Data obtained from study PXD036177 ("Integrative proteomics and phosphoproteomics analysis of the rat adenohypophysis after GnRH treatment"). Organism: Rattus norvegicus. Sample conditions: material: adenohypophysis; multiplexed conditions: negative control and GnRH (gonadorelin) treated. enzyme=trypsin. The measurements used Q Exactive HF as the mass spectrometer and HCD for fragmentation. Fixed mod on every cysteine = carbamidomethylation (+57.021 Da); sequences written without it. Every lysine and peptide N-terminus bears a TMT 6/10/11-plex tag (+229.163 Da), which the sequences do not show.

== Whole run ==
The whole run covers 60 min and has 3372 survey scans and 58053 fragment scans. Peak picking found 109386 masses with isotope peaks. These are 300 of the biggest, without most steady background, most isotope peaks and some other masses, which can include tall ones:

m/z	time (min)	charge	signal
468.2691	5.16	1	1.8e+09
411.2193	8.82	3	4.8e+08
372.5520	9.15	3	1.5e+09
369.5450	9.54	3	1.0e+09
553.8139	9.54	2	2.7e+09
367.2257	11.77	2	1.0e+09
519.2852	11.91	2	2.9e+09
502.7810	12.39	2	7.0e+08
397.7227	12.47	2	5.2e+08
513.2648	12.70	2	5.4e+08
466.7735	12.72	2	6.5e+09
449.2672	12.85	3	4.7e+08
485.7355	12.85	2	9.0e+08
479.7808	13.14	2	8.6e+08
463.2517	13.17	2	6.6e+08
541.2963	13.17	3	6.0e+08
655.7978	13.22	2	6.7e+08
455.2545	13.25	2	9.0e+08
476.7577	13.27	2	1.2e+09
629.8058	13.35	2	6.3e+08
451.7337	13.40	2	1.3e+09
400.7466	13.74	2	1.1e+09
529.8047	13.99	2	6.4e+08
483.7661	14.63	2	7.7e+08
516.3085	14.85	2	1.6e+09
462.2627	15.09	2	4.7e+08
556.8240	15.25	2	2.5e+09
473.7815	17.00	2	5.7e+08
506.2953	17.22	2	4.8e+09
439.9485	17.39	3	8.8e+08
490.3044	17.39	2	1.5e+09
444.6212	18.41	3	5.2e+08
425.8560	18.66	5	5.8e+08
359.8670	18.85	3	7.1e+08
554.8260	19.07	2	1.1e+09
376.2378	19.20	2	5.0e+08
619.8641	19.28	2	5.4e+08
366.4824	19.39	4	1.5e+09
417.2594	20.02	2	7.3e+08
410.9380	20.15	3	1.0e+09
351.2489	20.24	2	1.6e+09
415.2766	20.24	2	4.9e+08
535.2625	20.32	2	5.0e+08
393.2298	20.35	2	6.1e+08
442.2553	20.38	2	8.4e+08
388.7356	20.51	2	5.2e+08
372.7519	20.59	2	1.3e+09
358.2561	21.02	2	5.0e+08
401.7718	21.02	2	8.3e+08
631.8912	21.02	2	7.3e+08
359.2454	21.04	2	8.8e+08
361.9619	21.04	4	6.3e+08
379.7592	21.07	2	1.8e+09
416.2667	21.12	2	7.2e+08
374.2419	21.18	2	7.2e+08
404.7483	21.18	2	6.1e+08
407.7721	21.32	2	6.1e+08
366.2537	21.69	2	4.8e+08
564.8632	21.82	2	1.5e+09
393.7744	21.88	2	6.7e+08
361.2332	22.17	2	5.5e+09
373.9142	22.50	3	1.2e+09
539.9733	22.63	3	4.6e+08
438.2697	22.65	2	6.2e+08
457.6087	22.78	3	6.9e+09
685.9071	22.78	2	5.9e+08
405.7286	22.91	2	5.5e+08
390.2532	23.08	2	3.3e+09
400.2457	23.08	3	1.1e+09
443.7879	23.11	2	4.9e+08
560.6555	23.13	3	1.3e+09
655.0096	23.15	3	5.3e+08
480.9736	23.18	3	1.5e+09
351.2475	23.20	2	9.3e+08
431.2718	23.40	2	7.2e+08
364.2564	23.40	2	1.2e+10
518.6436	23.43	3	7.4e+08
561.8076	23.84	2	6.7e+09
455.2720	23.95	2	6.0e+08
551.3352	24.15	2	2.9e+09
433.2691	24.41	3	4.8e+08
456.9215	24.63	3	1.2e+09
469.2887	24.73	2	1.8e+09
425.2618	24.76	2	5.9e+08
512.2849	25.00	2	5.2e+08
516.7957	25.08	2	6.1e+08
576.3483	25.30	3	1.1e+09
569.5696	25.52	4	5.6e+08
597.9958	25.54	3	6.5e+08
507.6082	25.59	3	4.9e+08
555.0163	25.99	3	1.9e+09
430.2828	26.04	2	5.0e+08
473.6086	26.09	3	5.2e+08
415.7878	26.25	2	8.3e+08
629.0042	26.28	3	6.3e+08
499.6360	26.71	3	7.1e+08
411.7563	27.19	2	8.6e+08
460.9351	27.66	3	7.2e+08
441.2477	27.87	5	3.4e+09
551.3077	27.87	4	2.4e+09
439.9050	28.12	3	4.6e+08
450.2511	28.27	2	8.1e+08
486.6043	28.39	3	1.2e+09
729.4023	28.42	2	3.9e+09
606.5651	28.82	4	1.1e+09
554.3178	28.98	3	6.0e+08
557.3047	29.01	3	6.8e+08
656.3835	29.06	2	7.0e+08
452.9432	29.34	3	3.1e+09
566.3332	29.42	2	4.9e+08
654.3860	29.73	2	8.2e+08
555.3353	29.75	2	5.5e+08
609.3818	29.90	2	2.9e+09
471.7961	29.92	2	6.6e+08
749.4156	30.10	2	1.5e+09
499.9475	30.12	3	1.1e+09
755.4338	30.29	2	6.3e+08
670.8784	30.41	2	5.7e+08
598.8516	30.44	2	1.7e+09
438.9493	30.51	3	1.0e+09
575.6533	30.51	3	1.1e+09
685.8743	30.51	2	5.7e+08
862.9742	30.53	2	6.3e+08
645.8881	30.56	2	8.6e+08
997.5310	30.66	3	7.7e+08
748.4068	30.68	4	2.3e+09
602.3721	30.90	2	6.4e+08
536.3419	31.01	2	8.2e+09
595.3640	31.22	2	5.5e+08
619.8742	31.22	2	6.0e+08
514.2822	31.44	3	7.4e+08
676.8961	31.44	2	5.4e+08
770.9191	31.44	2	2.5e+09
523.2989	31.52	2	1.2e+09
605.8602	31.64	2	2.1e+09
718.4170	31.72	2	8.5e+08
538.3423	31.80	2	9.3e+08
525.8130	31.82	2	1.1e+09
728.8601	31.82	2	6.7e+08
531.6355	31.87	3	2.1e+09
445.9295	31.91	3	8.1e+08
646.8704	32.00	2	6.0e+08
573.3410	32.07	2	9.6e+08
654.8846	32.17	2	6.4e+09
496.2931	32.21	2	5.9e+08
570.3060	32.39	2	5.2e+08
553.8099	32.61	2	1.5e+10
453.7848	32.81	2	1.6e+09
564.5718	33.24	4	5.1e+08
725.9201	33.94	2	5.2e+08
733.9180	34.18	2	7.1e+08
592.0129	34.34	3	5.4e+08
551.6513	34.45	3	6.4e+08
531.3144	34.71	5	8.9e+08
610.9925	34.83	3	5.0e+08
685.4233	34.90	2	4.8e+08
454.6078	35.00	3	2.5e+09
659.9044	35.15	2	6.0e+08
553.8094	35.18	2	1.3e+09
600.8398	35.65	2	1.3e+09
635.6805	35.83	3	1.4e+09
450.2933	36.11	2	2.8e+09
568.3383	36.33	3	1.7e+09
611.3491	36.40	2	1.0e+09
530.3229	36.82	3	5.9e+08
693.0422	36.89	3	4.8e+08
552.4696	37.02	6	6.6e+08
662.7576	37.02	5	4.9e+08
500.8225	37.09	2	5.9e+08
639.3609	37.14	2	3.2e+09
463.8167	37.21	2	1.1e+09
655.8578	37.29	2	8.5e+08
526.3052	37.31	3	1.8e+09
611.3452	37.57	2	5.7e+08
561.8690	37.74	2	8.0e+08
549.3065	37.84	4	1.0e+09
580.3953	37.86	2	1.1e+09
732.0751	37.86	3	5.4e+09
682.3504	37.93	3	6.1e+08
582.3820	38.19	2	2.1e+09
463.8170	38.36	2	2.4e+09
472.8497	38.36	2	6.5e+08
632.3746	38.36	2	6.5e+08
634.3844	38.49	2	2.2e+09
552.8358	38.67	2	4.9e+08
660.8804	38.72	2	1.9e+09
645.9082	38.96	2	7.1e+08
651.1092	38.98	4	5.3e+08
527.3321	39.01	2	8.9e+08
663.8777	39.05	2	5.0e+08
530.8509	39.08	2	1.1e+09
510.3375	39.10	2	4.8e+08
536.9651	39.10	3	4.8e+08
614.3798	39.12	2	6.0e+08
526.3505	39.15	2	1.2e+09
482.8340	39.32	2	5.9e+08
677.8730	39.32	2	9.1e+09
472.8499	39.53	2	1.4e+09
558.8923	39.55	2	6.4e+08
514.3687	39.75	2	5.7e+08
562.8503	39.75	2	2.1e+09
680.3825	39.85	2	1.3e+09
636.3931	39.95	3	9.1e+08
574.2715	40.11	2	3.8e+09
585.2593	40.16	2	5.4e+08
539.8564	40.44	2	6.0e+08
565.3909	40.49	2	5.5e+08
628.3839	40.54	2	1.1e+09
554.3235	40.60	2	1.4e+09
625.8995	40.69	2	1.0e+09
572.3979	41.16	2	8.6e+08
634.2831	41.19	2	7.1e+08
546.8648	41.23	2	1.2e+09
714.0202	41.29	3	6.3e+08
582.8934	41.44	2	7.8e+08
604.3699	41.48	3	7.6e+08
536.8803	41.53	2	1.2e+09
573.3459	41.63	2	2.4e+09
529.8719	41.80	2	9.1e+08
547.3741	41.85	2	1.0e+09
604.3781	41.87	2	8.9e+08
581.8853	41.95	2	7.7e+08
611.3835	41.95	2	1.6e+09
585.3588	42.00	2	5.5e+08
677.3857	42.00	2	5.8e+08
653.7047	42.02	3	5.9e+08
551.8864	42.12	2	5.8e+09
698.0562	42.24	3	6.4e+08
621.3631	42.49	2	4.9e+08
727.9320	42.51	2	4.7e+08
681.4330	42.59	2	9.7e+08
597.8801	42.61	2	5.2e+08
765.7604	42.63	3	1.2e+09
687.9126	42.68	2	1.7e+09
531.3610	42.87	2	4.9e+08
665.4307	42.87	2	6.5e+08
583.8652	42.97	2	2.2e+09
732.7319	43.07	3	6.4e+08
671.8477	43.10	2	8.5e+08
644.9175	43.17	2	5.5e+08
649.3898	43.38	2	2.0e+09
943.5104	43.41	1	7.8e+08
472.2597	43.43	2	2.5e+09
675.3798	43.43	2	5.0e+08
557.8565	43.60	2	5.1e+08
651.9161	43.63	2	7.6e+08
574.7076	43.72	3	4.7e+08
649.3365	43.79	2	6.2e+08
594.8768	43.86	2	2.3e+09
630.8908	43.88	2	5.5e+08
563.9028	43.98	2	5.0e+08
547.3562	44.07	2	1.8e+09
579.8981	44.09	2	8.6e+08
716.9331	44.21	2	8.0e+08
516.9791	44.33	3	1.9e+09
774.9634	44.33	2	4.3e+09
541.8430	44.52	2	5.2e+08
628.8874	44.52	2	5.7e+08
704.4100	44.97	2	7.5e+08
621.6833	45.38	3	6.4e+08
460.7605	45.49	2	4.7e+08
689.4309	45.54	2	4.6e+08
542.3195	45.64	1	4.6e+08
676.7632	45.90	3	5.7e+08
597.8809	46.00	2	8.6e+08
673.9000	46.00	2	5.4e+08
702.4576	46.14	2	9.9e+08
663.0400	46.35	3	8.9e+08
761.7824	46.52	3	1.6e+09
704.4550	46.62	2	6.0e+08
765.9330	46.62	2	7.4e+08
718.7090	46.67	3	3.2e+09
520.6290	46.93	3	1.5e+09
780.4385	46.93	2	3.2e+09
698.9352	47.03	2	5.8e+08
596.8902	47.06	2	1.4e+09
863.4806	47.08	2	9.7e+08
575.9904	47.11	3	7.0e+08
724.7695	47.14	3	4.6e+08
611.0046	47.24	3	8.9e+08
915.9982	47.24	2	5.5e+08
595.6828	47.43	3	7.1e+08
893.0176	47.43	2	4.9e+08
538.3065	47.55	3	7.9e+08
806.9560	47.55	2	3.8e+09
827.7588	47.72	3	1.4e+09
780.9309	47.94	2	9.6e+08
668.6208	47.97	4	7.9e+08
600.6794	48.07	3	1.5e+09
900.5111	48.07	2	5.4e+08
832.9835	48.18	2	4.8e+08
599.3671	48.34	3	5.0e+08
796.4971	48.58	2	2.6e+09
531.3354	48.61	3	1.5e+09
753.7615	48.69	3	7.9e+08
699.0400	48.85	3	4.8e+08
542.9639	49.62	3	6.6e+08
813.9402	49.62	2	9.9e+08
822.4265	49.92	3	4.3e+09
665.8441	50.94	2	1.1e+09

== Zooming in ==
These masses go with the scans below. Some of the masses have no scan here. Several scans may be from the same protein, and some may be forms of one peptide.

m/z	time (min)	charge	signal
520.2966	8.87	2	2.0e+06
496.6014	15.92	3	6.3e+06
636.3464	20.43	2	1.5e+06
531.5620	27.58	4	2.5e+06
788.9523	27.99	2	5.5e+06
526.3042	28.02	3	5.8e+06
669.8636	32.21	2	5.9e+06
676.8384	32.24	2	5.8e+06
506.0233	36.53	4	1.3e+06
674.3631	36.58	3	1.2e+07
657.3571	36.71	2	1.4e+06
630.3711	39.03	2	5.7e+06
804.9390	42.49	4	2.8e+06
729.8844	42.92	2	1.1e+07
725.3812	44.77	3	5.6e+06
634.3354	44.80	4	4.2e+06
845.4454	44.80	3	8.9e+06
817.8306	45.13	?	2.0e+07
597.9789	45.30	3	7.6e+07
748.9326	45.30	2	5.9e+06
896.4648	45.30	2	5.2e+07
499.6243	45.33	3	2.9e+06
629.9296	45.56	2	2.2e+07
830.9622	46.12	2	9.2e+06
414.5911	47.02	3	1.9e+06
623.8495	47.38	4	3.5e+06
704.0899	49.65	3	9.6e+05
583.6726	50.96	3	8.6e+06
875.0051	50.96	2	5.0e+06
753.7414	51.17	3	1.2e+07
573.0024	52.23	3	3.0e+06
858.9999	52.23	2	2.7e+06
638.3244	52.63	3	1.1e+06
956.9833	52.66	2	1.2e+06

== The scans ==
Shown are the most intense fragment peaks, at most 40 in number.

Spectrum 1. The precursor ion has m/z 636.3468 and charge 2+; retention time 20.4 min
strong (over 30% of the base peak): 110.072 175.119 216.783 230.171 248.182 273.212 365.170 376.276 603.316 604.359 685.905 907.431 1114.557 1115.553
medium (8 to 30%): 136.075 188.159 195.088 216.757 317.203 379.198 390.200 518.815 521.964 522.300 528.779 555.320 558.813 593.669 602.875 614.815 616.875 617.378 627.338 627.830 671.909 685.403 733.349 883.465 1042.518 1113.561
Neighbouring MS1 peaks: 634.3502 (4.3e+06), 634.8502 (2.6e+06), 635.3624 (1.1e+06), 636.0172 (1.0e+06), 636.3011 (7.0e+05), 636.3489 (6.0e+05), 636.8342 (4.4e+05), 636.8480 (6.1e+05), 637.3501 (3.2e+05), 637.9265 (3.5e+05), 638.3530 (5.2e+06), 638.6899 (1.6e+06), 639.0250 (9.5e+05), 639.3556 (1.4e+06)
Best candidate: SNMGNYK [50%]
Assigned peaks:
imm Y	136.075
intact tag	230.171
b1	317.203
y1	376.276
prec-H2O++	627.338
prec-NH3++	627.830
b5	733.349

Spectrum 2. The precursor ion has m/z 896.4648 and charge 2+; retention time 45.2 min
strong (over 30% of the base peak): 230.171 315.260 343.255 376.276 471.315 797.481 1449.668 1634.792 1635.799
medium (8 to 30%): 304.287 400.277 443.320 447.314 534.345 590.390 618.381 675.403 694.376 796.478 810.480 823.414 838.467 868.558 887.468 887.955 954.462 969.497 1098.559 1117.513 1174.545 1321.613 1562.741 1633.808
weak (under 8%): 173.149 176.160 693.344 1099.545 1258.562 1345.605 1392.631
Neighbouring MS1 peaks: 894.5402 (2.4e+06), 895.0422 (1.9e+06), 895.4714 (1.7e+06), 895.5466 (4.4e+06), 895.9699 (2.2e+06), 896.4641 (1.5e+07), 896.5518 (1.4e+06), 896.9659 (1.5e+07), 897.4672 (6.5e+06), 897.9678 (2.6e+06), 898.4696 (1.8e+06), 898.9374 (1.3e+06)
Best candidate: IGAFGYMECSAK [99%]
Assigned peaks:
intact tag	230.171
a1	315.260
b1	343.255
y1	376.276
b2	400.277
a3	443.320
y2	447.314
b3	471.315
y3	534.345
a4	590.390
b4	618.381
b5	675.403
y4	694.376
y5	823.414
b6	838.467
prec-H2O++	887.468
prec-NH3++	887.955
y6	954.462
b7	969.497
b8	1098.559
y7	1117.513
y8	1174.545
b9	1258.562
y9	1321.613
b10	1345.605
y10	1392.631
y11	1449.668

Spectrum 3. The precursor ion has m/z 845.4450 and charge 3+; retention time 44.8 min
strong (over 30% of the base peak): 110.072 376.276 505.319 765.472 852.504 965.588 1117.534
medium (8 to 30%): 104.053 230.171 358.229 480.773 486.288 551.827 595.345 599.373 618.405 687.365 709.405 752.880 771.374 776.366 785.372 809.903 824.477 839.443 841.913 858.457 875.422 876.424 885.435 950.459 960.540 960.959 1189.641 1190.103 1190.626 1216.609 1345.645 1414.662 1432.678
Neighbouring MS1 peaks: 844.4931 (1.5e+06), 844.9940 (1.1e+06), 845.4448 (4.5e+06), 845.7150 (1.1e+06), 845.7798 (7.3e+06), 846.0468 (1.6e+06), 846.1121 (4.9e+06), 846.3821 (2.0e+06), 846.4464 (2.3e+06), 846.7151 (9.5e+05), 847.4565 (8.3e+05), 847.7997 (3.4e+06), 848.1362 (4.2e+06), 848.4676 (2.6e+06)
Best candidate: QQLGSDSGDVESHLSFLEK [99%]
Assigned peaks:
imm H	110.072
intact tag	230.171
b1	358.229
y1	376.276
b2	486.288
y2	505.319
y7++	551.827
y8++	595.345
b3	599.373
y3	618.405
y10++	709.405
y4	765.472
b13-H2O++	776.366
b13++	785.372
prec-H2O+++	839.443
b14++	841.913
y5	852.504
b6	858.457
b15-H2O++	876.424
b15++	885.435
b16-NH3++	950.459
y6	965.588
b9	1117.534
b10	1216.609
b11	1345.645
b12-H2O	1414.662
b12	1432.678

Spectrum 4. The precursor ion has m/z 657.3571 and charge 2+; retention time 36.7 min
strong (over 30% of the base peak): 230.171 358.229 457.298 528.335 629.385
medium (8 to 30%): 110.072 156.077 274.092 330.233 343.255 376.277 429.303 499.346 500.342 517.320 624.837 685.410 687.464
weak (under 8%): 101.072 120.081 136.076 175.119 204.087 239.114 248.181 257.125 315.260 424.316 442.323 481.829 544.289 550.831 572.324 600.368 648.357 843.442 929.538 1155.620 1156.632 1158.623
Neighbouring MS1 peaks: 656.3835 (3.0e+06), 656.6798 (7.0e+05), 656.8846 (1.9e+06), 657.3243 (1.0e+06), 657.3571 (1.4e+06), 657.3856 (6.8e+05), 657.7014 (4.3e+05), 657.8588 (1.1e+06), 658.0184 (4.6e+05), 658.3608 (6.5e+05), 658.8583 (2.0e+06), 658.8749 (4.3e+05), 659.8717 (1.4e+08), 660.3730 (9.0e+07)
Best candidate: SSLPAPFQTH [80%]
Assigned peaks:
imm Q	101.072
imm H	110.072
imm F	120.081
y1	156.077
intact tag	230.171
y2-H2O	239.114
y2	257.125
b3	517.320
prec-H2O++	648.357
b5	685.410
b7	929.538

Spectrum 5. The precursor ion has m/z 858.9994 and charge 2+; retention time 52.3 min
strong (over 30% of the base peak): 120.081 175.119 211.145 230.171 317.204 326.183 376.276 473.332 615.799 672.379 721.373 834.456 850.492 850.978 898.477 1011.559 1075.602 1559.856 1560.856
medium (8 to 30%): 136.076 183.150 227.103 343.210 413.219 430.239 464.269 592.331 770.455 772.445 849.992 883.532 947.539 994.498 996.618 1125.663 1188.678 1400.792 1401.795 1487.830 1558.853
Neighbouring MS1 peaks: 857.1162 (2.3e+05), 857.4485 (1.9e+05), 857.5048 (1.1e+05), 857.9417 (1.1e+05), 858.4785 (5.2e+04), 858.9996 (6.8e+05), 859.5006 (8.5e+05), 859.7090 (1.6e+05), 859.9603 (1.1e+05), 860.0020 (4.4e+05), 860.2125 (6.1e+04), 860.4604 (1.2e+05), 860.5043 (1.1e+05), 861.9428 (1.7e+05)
Best candidate: SFQEILQIVSPAR [99%]
Assigned peaks:
imm F	120.081
y1	175.119
intact tag	230.171
b1	317.204
y3-NH3	326.183
y3	343.210
y4-NH3	413.219
y4	430.239
b2	464.269
b3	592.331
b4	721.373
y7	770.455
b5	834.456
prec-H2O++	849.992
prec-NH3++	850.492
y8	883.532
b6	947.539
y9	996.618
b7	1075.602
y10	1125.663
b8	1188.678
y12	1400.792
y12 13C	1401.795

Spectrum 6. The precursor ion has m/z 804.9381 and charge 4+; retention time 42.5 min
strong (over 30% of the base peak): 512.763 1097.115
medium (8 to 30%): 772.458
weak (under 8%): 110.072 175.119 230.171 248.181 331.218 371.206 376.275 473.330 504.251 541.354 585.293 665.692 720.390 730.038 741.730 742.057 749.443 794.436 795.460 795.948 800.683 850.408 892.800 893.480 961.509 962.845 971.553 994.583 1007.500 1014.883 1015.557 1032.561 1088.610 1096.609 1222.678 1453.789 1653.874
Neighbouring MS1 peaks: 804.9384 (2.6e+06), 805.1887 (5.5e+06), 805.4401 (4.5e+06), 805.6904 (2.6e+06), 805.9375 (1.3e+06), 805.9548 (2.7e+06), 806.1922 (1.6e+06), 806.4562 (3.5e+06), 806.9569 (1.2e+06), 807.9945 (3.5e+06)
Best candidate: TPLPQIDLDKELQQDPGERPSPER [90%]
Assigned peaks:
y1	175.119
intact tag	230.171
b1	331.218
y6++	371.206
y9-NH3++	504.251
y9++	512.763
b3	541.354
y5	585.293
y15+++	665.692
y17+++	741.730
b5-NH3	749.443
prec-NH3++++	800.683
y21+++	892.800
y23+++	962.845
b7	994.583
y9-NH3	1007.500
b23+++	1014.883
b15-NH3++	1088.610
b15++	1097.115
b9	1222.678

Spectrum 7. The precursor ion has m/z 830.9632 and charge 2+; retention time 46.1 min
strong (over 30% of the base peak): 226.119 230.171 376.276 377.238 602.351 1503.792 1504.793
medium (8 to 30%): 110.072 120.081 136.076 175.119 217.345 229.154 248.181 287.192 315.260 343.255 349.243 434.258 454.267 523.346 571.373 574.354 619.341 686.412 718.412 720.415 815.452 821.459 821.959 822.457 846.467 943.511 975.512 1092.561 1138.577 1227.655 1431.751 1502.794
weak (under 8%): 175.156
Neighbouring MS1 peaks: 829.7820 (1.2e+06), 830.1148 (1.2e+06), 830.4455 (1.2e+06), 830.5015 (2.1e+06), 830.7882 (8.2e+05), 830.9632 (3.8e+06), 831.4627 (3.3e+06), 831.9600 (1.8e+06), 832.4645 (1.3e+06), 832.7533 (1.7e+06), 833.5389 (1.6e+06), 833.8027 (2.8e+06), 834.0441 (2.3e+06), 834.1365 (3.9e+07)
Best candidate: GFGGAVQEYFK [99%]
Assigned peaks:
imm F	120.081
imm Y	136.076
intact tag	230.171
b1	287.192
y1	376.276
b2	434.258
y2	523.346
b5	619.341
y3	686.412
b6	718.412
y4	815.452
prec-H2O++	821.959
prec-H2O++ 13C	822.457
b7	846.467
y5	943.511
b8	975.512
b9	1138.577
y9	1227.655

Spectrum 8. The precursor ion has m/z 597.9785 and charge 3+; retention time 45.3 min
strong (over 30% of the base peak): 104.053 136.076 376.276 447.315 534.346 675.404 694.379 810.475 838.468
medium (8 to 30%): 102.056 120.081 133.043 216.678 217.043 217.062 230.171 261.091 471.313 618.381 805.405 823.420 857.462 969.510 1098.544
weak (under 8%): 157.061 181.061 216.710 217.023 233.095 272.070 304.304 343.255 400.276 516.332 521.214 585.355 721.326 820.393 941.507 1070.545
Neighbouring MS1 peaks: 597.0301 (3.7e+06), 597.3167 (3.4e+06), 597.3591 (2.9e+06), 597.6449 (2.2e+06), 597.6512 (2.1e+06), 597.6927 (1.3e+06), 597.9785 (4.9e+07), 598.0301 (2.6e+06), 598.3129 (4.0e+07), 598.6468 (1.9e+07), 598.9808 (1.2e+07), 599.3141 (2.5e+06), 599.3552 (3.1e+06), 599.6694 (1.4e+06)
Same neutral mass as scan 2, at another charge and at about the same time. The peaks in common include scan 2's b6, b7, b8, y1, y2, y3, y4 and y5.
Best candidate: IGAFGYMECSAK [99%]
Assigned peaks:
imm E	102.056
imm M	104.053
imm F	120.081
imm C(cam)	133.043
imm Y	136.076
intact tag	230.171
internal ME-CO	233.095
internal ME	261.091
b1	343.255
y1	376.276
b2	400.276
y2	447.315
b3	471.313
y3-H2O	516.332
y3	534.346
b4	618.381
b5	675.404
y4	694.379
y5-H2O	805.405
a6	810.475
y5	823.420
b6	838.468
a7	941.507
b7	969.510
b8	1098.544

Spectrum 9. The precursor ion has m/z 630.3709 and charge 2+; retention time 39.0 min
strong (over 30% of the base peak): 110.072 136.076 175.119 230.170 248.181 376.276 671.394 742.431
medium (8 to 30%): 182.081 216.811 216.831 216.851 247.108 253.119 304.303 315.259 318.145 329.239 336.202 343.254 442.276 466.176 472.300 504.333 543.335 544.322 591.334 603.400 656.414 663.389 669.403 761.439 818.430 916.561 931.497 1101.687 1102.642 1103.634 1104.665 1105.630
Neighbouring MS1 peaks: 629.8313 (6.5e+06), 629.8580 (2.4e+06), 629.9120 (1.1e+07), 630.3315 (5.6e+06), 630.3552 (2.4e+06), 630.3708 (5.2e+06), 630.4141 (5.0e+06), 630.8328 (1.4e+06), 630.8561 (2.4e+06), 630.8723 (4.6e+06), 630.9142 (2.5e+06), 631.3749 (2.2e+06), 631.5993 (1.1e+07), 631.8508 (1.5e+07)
Best candidate: VFDVAPAGVR [65%]
Assigned peaks:
y1	175.119
intact tag	230.170
b1	329.239
b3	591.334
y7	669.403
b5	761.439
y9	931.497

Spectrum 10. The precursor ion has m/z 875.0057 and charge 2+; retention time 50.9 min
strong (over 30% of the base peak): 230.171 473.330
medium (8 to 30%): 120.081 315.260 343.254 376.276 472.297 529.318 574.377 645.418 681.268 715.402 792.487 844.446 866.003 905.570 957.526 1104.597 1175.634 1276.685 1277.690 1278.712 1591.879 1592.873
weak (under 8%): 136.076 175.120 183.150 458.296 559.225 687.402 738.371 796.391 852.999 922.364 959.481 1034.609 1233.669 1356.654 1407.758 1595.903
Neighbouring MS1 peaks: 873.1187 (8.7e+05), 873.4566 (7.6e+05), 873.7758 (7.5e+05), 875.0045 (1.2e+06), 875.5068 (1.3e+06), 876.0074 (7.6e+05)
Best candidate: LEGWELFATPK [99%]
Assigned peaks:
imm F	120.081
intact tag	230.171
a1	315.260
b1	343.254
y1	376.276
b2	472.297
y2	473.330
b3	529.318
y3	574.377
y4	645.418
a4	687.402
b4	715.402
y5	792.487
b5	844.446
prec-H2O++	866.003
y6	905.570
b6	957.526
y7	1034.609
b7	1104.597
b8	1175.634
b9	1276.685
b9 13C	1277.690

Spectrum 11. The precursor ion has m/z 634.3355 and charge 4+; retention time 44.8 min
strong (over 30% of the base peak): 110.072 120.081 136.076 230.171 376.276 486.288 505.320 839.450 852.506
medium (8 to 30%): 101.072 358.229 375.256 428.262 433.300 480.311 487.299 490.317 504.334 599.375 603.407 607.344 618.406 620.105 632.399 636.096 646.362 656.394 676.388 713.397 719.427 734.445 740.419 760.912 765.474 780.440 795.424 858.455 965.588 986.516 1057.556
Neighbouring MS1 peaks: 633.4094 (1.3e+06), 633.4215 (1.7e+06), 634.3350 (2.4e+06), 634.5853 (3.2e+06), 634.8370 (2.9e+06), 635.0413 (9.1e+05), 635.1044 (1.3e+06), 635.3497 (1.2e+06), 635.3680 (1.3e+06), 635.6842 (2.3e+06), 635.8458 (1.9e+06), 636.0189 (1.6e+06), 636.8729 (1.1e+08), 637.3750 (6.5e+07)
The same neutral mass as scan 3, at another charge and at about the same time. Shared peaks include scan 3's b3, b6, y1, y2, y3, y4, y5 and y6.
Best candidate: QQLGSDSGDVESHLSFLEK [99%]
Assigned peaks:
imm Q	101.072
imm H	110.072
imm F	120.081
intact tag	230.171
b1	358.229
y1	376.276
b2	486.288
y2	505.320
b3	599.375
y3	618.406
b4	656.394
y4	765.474
y12++	795.424
y5	852.506
b6	858.455
y6	965.588

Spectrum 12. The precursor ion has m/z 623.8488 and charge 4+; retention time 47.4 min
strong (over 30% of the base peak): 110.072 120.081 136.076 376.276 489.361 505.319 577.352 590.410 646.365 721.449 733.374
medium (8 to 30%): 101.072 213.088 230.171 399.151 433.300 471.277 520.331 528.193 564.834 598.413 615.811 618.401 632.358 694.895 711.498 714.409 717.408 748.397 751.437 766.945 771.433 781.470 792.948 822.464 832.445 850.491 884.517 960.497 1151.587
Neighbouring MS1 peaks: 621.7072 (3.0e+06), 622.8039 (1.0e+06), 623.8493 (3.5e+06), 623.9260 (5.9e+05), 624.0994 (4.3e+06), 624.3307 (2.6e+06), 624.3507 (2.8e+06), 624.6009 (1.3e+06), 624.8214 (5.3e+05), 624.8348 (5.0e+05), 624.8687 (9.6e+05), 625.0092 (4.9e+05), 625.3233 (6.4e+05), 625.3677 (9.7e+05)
Best candidate: GPSFDVQVGLHELLGHGSGK [99%]
Assigned peaks:
imm Q	101.072
imm H	110.072
imm F	120.081
intact tag	230.171
y1	376.276
y2	433.300
b3	471.277
y3	520.331
y4	577.352
y10++	632.358
y5	714.409
y12++	717.408
b5	733.374
b12++	748.397
y13++	766.945
y6	771.433
y14-NH3++	822.464
b6	832.445
y7	884.517
b7	960.497

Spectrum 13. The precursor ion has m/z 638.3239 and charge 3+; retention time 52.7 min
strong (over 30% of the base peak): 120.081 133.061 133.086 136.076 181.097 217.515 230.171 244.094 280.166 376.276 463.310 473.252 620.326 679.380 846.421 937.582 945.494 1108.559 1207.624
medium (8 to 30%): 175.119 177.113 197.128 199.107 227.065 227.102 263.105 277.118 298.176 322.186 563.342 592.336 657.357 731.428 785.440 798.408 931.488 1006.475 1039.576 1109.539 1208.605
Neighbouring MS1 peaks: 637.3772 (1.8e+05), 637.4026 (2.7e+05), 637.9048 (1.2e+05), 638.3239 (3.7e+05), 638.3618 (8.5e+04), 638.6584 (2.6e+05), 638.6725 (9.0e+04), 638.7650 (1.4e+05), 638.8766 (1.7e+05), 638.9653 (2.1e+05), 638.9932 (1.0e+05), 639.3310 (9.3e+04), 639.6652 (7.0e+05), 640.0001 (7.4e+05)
Best candidate: DQFPEVYVPTVFEN [99%]
Assigned peaks:
imm F	120.081
y1	133.061
imm Y	136.076
internal PT-H2O	181.097
internal VP	197.128
internal PT	199.107
internal PE	227.102
intact tag	230.171
y2-H2O	244.094
internal FE	277.118
internal VPT-H2O	280.166
internal VPT	298.176
a3	592.336
b3	620.326
b5	846.421
b6	945.494
b7	1108.559
b8	1207.624

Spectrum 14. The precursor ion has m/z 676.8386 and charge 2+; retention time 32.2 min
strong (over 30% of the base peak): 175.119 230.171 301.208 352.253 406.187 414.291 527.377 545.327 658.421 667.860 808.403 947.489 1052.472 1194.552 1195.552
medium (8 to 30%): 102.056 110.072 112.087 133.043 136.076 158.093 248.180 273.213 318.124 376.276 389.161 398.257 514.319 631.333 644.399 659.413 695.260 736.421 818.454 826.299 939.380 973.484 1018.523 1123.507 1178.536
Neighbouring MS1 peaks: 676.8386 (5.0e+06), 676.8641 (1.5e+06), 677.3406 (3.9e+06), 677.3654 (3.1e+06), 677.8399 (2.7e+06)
Best candidate: ALLMCEACR [99%]
Assigned peaks:
imm E	102.056
imm R-NH3	112.087
imm C(cam)	133.043
y1-NH3	158.093
y1	175.119
intact tag	230.171
a1	273.213
b1	301.208
y2-NH3	318.124
y3-NH3	389.161
y3	406.187
b2	414.291
b3	527.377
b4	658.421
y5	695.260
b5	818.454
y6	826.299
y7	939.380
b6	947.489
b7	1018.523
y8	1052.472

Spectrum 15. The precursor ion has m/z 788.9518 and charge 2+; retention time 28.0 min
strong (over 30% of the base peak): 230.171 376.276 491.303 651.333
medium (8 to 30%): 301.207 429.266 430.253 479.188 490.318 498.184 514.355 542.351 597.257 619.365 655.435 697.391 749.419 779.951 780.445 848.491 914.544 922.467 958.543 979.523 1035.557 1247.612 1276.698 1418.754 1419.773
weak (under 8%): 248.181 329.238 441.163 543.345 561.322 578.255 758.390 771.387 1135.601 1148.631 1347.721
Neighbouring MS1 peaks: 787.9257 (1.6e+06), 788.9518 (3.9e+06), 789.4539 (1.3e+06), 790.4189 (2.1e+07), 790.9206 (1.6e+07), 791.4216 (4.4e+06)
Best candidate: AQIISTDENK [99%]
Assigned peaks:
intact tag	230.171
b1	301.207
y1	376.276
b2	429.266
y2	490.318
a3	514.355
b3	542.351
y3	619.365
b4	655.435
prec-H2O++	779.951
prec-NH3++	780.445
y6	922.467
b7	958.543
y7	1035.557
y8	1148.631
y9	1276.698

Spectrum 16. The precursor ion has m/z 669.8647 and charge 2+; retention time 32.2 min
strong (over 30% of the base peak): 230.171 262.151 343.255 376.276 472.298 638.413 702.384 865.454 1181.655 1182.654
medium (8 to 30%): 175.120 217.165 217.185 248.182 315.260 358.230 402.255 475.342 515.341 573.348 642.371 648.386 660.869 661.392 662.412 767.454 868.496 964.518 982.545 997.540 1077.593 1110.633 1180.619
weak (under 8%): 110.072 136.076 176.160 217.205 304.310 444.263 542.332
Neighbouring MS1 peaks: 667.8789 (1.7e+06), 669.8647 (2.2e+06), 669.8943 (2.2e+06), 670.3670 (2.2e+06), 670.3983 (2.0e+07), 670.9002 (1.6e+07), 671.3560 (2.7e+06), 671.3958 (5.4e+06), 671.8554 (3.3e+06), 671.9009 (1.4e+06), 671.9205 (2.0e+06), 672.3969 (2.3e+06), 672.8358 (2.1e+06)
Best candidate: ATLFVSNN[+0.9840]SR [98%]
Assigned peaks:
y1	175.120
intact tag	230.171
y2	262.151
b2	402.255
b3	515.341
prec-H2O++	660.869
b4	662.412
b8	1077.593

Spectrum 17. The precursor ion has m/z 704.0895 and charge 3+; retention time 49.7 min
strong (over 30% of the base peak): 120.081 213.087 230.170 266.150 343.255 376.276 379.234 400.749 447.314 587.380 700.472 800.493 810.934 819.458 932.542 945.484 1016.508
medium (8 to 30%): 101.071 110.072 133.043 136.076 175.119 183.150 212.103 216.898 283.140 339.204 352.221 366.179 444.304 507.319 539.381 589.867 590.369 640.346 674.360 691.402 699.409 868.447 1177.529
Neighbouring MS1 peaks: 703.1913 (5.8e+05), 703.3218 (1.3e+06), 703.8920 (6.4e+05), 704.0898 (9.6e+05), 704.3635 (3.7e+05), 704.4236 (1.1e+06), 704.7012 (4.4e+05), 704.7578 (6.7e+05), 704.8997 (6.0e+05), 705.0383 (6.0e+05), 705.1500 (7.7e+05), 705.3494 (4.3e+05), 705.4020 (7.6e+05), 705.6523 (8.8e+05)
Best candidate: LQGYQLPPALPPVMK [99%]
Assigned peaks:
imm Q	101.071
imm Y	136.076
intact tag	230.170
internal PPA	266.150
internal QLP	339.204
b1	343.255
y4++	352.221
y1	376.276
internal LPPA	379.234
y5++	400.749
y2	507.319
y9++	589.867
y9++ 13C	590.369
b4	691.402
y5	800.493
b5	819.458
b6	932.542

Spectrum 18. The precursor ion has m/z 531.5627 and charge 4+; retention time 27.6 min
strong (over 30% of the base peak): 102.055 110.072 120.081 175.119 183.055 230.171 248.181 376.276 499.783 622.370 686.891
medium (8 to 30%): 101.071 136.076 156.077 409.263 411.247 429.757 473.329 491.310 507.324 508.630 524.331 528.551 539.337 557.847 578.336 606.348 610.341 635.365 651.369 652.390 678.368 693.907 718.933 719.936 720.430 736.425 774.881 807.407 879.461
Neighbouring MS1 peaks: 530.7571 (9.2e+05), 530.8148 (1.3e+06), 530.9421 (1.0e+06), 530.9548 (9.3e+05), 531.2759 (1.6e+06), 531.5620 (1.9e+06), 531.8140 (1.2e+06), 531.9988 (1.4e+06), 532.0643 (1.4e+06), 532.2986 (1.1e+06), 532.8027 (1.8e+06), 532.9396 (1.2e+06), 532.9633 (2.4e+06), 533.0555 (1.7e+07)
Best candidate: ETKPVTEEVQLVHR [99%]
Assigned peaks:
imm Q	101.071
imm E	102.055
imm H	110.072
y1	175.119
intact tag	230.171
b3++	409.263
y3	411.247
b5++	507.324
y4	524.331
b6++	557.847
b7++	622.370
y5-NH3	635.365
y5	652.390
b8++	686.891
b9++	736.425

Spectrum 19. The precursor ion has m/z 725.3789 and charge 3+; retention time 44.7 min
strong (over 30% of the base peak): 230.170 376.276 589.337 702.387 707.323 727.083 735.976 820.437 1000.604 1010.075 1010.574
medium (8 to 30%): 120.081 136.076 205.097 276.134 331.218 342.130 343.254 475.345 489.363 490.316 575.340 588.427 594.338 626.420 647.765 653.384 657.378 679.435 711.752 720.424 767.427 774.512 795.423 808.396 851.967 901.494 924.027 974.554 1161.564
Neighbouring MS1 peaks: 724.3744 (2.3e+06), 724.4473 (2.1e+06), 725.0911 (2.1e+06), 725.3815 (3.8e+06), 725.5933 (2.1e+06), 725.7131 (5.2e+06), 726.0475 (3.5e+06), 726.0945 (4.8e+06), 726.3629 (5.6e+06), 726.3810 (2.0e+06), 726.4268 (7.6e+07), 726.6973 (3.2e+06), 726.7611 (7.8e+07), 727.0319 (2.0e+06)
Best candidate: IANEYPEDFVNYNK [99%]
Assigned peaks:
imm F	120.081
imm Y	136.076
intact tag	230.170
internal PED	342.130
b1	343.254
y1	376.276
y2	490.316
y3	653.384
b4	657.378
y4	767.427
b5	820.437
b8	1161.564

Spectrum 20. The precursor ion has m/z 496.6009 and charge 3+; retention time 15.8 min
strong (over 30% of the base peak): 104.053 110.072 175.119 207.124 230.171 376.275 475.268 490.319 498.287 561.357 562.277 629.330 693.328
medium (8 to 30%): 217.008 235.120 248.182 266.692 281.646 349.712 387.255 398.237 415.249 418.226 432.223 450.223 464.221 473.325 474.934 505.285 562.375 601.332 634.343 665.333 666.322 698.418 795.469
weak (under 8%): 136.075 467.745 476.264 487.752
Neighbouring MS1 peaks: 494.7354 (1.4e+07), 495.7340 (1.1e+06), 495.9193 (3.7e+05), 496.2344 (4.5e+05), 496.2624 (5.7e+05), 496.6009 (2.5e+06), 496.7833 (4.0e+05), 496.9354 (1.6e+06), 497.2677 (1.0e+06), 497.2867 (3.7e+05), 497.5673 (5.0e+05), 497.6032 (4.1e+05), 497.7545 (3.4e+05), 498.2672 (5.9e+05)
Best candidate: ANM[+15.9949]MPHANK [98%]
Assigned peaks:
imm M	104.053
imm H	110.072
internal PH-CO	207.124
intact tag	230.171
internal PH	235.120
y4++	349.712
y1	376.275
a2	387.255
y5++	398.237
b2	415.249
b6++	464.221
prec-CH4SO+++	475.268
y2	490.319
b3-CH4SO	498.287
y3	561.357
b4-CH4SO	629.330
a4	665.333
b4	693.328
y4	698.418
y5	795.469

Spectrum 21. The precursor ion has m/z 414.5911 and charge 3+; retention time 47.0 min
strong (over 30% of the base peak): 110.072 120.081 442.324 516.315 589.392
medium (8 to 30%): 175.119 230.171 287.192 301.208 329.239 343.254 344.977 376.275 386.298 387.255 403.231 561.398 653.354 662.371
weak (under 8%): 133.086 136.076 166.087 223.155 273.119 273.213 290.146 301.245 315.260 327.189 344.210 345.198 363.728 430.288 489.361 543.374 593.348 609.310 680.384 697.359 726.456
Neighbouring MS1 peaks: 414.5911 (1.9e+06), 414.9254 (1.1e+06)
Best candidate: VLFHLLDR [99%]
Assigned peaks:
imm H	110.072
imm F	120.081
y1	175.119
intact tag	230.171
y2-NH3	273.119
y2	290.146
a1	301.245
y5++	327.189
b1	329.239
b4++	363.728
y3	403.231
b2	442.324
y4	516.315
a3	561.398
b3	589.392
b4	726.456

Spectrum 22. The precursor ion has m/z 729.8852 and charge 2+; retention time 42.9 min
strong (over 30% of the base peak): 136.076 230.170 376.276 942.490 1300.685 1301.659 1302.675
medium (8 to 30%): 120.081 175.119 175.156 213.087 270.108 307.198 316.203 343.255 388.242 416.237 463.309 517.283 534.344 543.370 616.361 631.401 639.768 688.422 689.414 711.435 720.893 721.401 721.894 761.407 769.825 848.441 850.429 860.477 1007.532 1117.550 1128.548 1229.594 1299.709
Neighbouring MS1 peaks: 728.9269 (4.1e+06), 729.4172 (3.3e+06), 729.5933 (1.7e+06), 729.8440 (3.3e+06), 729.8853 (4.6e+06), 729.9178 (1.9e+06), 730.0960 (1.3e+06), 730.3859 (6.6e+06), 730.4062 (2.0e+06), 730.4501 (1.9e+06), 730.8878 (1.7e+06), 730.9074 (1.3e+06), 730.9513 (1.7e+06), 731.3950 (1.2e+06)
Best candidate: TGEPFVFNYR [99%]
Assigned peaks:
imm F	120.081
imm Y	136.076
y1	175.119
intact tag	230.170
b2	388.242
b3	517.283
b5	761.407
b6	860.477
y7	942.490
b7	1007.532
y9	1128.548

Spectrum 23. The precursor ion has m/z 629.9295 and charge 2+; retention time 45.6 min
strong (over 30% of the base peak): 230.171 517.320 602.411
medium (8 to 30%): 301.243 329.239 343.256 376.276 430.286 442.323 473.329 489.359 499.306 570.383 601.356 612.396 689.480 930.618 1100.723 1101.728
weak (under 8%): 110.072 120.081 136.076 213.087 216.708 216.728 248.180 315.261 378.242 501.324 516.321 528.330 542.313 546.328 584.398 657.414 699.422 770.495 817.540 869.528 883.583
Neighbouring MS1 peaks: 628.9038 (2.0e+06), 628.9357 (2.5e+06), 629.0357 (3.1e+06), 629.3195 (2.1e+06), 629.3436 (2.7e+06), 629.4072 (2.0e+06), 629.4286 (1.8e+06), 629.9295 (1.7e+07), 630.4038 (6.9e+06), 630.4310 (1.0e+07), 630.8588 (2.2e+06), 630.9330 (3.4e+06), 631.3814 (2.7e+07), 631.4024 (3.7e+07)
Best candidate: VLQSIIK [90%]; else VLQSLLK [5%]
Mass alone cannot separate the I and L versions.
Assigned peaks under the best match:
intact tag	230.171
a1	301.243
b1	329.239
y1	376.276
b2	442.323
y2	489.359
b3	570.383
b4	657.414
y4	689.480
b5	770.495
y5	817.540
b6	883.583
y6	930.618

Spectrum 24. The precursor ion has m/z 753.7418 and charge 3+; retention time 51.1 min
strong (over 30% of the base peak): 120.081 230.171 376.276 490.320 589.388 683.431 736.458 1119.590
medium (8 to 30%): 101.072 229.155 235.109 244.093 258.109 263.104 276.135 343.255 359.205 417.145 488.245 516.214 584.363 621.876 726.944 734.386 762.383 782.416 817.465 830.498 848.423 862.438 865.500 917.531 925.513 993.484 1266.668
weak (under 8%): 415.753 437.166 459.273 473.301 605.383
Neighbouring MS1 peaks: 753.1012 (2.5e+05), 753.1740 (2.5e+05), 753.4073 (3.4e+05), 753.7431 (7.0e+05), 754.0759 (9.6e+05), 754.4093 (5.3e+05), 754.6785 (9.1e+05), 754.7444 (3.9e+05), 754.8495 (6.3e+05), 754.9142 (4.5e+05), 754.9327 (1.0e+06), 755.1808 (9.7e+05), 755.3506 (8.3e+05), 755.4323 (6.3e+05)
Best candidate: LPSGVFSSDFQEFVNK [99%]
Assigned peaks:
imm Q	101.072
imm F	120.081
intact tag	230.171
internal FS	235.109
internal QE	258.109
internal DF	263.104
internal FQ	276.135
b1	343.255
y1	376.276
internal FSSD	437.166
y2	490.320
b4	584.363
y3	589.388
b5	683.431
y4	736.458
b6	830.498
y5	865.500
b7	917.531
b9	1119.590
b10	1266.668

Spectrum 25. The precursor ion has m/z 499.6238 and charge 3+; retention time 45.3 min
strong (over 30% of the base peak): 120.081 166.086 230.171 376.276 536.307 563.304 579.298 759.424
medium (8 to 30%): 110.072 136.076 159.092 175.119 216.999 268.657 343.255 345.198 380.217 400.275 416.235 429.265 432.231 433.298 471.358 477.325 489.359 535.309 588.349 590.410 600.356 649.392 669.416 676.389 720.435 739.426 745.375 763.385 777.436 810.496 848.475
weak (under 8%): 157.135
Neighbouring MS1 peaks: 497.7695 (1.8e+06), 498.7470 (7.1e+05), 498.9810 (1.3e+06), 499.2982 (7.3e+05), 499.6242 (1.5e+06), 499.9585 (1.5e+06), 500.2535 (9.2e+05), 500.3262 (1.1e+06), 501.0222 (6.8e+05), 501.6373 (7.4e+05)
Best candidate: DAFITAICK [99%]
Assigned peaks:
imm F	120.081
intact tag	230.171
y2++	268.657
b1	345.198
y1	376.276
b2	416.235
a3	535.309
y2	536.307
b3	563.304
y3	649.392
b4	676.389
y4	720.435
b5-H2O	759.424
b5	777.436
b6	848.475

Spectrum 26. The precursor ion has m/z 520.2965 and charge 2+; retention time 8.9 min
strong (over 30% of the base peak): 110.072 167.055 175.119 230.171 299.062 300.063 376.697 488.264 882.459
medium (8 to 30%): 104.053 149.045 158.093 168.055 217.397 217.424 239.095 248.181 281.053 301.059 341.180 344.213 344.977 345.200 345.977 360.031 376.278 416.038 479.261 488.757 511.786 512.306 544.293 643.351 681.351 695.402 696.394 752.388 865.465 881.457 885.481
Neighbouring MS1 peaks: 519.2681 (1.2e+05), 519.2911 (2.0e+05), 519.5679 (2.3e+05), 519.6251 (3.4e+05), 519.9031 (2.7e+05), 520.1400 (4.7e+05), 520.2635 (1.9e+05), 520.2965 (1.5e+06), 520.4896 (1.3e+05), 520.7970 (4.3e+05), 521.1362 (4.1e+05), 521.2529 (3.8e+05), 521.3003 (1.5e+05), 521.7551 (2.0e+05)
Best candidate: DAQHALR [95%]
Assigned peaks:
imm H	110.072
y1-NH3	158.093
y1	175.119
intact tag	230.171
b4++	341.180
b1	345.200
b5++	376.697
prec-NH3++	511.786
b3	544.293
b4	681.351
y6	695.402
b5	752.388
b6	865.465

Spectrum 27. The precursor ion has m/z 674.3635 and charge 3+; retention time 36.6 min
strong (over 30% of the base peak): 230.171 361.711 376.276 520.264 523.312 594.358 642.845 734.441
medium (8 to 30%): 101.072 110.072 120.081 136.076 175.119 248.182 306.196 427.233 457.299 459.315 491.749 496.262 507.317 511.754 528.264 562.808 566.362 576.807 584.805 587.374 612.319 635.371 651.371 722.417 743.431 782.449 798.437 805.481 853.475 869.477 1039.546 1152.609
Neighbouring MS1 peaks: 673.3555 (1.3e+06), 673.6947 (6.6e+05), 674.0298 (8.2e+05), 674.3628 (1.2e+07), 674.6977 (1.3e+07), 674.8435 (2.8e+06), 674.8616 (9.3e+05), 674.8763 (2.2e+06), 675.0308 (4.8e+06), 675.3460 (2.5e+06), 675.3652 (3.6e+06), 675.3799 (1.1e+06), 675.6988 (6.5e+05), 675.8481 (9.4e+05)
Best candidate: LNHQMEGLAFQM[+15.9949]K [99%]
Assigned peaks:
imm Q	101.072
imm H	110.072
imm F	120.081
intact tag	230.171
b4++	361.711
y1	376.276
b5++	427.233
b2	457.299
y2-CH4SO	459.315
b6++	491.749
b7-NH3++	511.754
b7++	520.264
y2	523.312
a3	566.362
b8++	576.807
y3-CH4SO	587.374
b3	594.358
b9++	612.319
y3	651.371
b4	722.417
y4-CH4SO	734.441
y4	798.437
y5-CH4SO	805.481
y5	869.477
b8	1152.609

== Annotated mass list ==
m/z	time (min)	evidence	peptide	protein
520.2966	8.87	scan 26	DAQHALR	Rfc3
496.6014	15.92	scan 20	ANM[+15.9949]MPHANK	Apoa4
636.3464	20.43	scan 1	SNMGNYK (only a guess)	Dpp3, if the peptide is right
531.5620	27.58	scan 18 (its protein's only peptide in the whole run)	ETKPVTEEVQLVHR	Efcab7 (rests on one peptide)
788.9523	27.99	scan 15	AQIISTDENK	Tdrd7
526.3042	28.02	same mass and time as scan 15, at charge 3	AQIISTDENK	Tdrd7
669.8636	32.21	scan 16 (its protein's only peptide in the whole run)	ATLFVSNN[+0.9840]SR	Pdxp (rests on one peptide)
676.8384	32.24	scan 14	ALLMCEACR	Rfc3
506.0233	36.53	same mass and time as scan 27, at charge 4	LNHQMEGLAFQM[+15.9949]K	Apoa4
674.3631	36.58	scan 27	LNHQMEGLAFQM[+15.9949]K	Apoa4
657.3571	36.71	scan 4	SSLPAPFQTH (uncertain)	Tdrd7, if the peptide is right
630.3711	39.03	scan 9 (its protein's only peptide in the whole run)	VFDVAPAGVR (uncertain)	Dhx34, if the peptide is right (rests on one peptide)
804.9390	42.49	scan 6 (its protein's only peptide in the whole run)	TPLPQIDLDKELQQDPGERPSPER	Ppp4r1 (rests on one peptide)
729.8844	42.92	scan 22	TGEPFVFNYR	Arb2a
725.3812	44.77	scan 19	IANEYPEDFVNYNK	Plcl1
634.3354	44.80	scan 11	QQLGSDSGDVESHLSFLEK	Apoa4
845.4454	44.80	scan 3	QQLGSDSGDVESHLSFLEK	Apoa4
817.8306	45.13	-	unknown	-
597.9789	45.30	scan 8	IGAFGYMECSAK	Rhoa
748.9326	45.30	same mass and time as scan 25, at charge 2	DAFITAICK	Mon2
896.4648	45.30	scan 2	IGAFGYMECSAK	Rhoa
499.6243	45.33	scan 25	DAFITAICK	Mon2
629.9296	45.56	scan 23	VLQSIIK	Mon2
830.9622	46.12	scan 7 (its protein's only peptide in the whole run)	GFGGAVQEYFK	Thumpd3 (rests on one peptide)
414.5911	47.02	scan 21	VLFHLLDR	Mon2
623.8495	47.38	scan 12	GPSFDVQVGLHELLGHGSGK	Dpp3
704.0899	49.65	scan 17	LQGYQLPPALPPVMK	Itsn1
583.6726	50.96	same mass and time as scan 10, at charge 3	LEGWELFATPK	Ndufa11
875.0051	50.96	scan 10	LEGWELFATPK	Ndufa11
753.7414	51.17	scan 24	LPSGVFSSDFQEFVNK	Map2k2
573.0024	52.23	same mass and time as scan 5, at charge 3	SFQEILQIVSPAR	Mon2
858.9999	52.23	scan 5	SFQEILQIVSPAR	Mon2
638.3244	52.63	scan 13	DQFPEVYVPTVFEN	Rhoa
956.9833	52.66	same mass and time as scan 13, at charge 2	DQFPEVYVPTVFEN	Rhoa

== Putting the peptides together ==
- Scans 2, 8 and 13: 2 peptides of Transforming protein RhoA (Rhoa, P61589). These scans cover residues 28-41 and 151-162 of its 193 residues.
- Scans 3, 11, 20 and 27: 3 peptides of Apolipoprotein A-IV (Apoa4, P02651). These scans cover residues 111-119, 234-246 and 327-345 of its 391 residues.
- Scans 5, 21, 23 and 25: 4 peptides of Protein MON2 homolog (Mon2, D3ZCG3). These scans cover residues 599-607, 1069-1076, 1166-1178 and 1433-1439 of its 1715 residues.
- Scans 14 and 26: 2 peptides of Replication factor C subunit 3 (Rfc3, F7F7G0). These scans cover residues 143-149 and 226-234 of its 356 residues.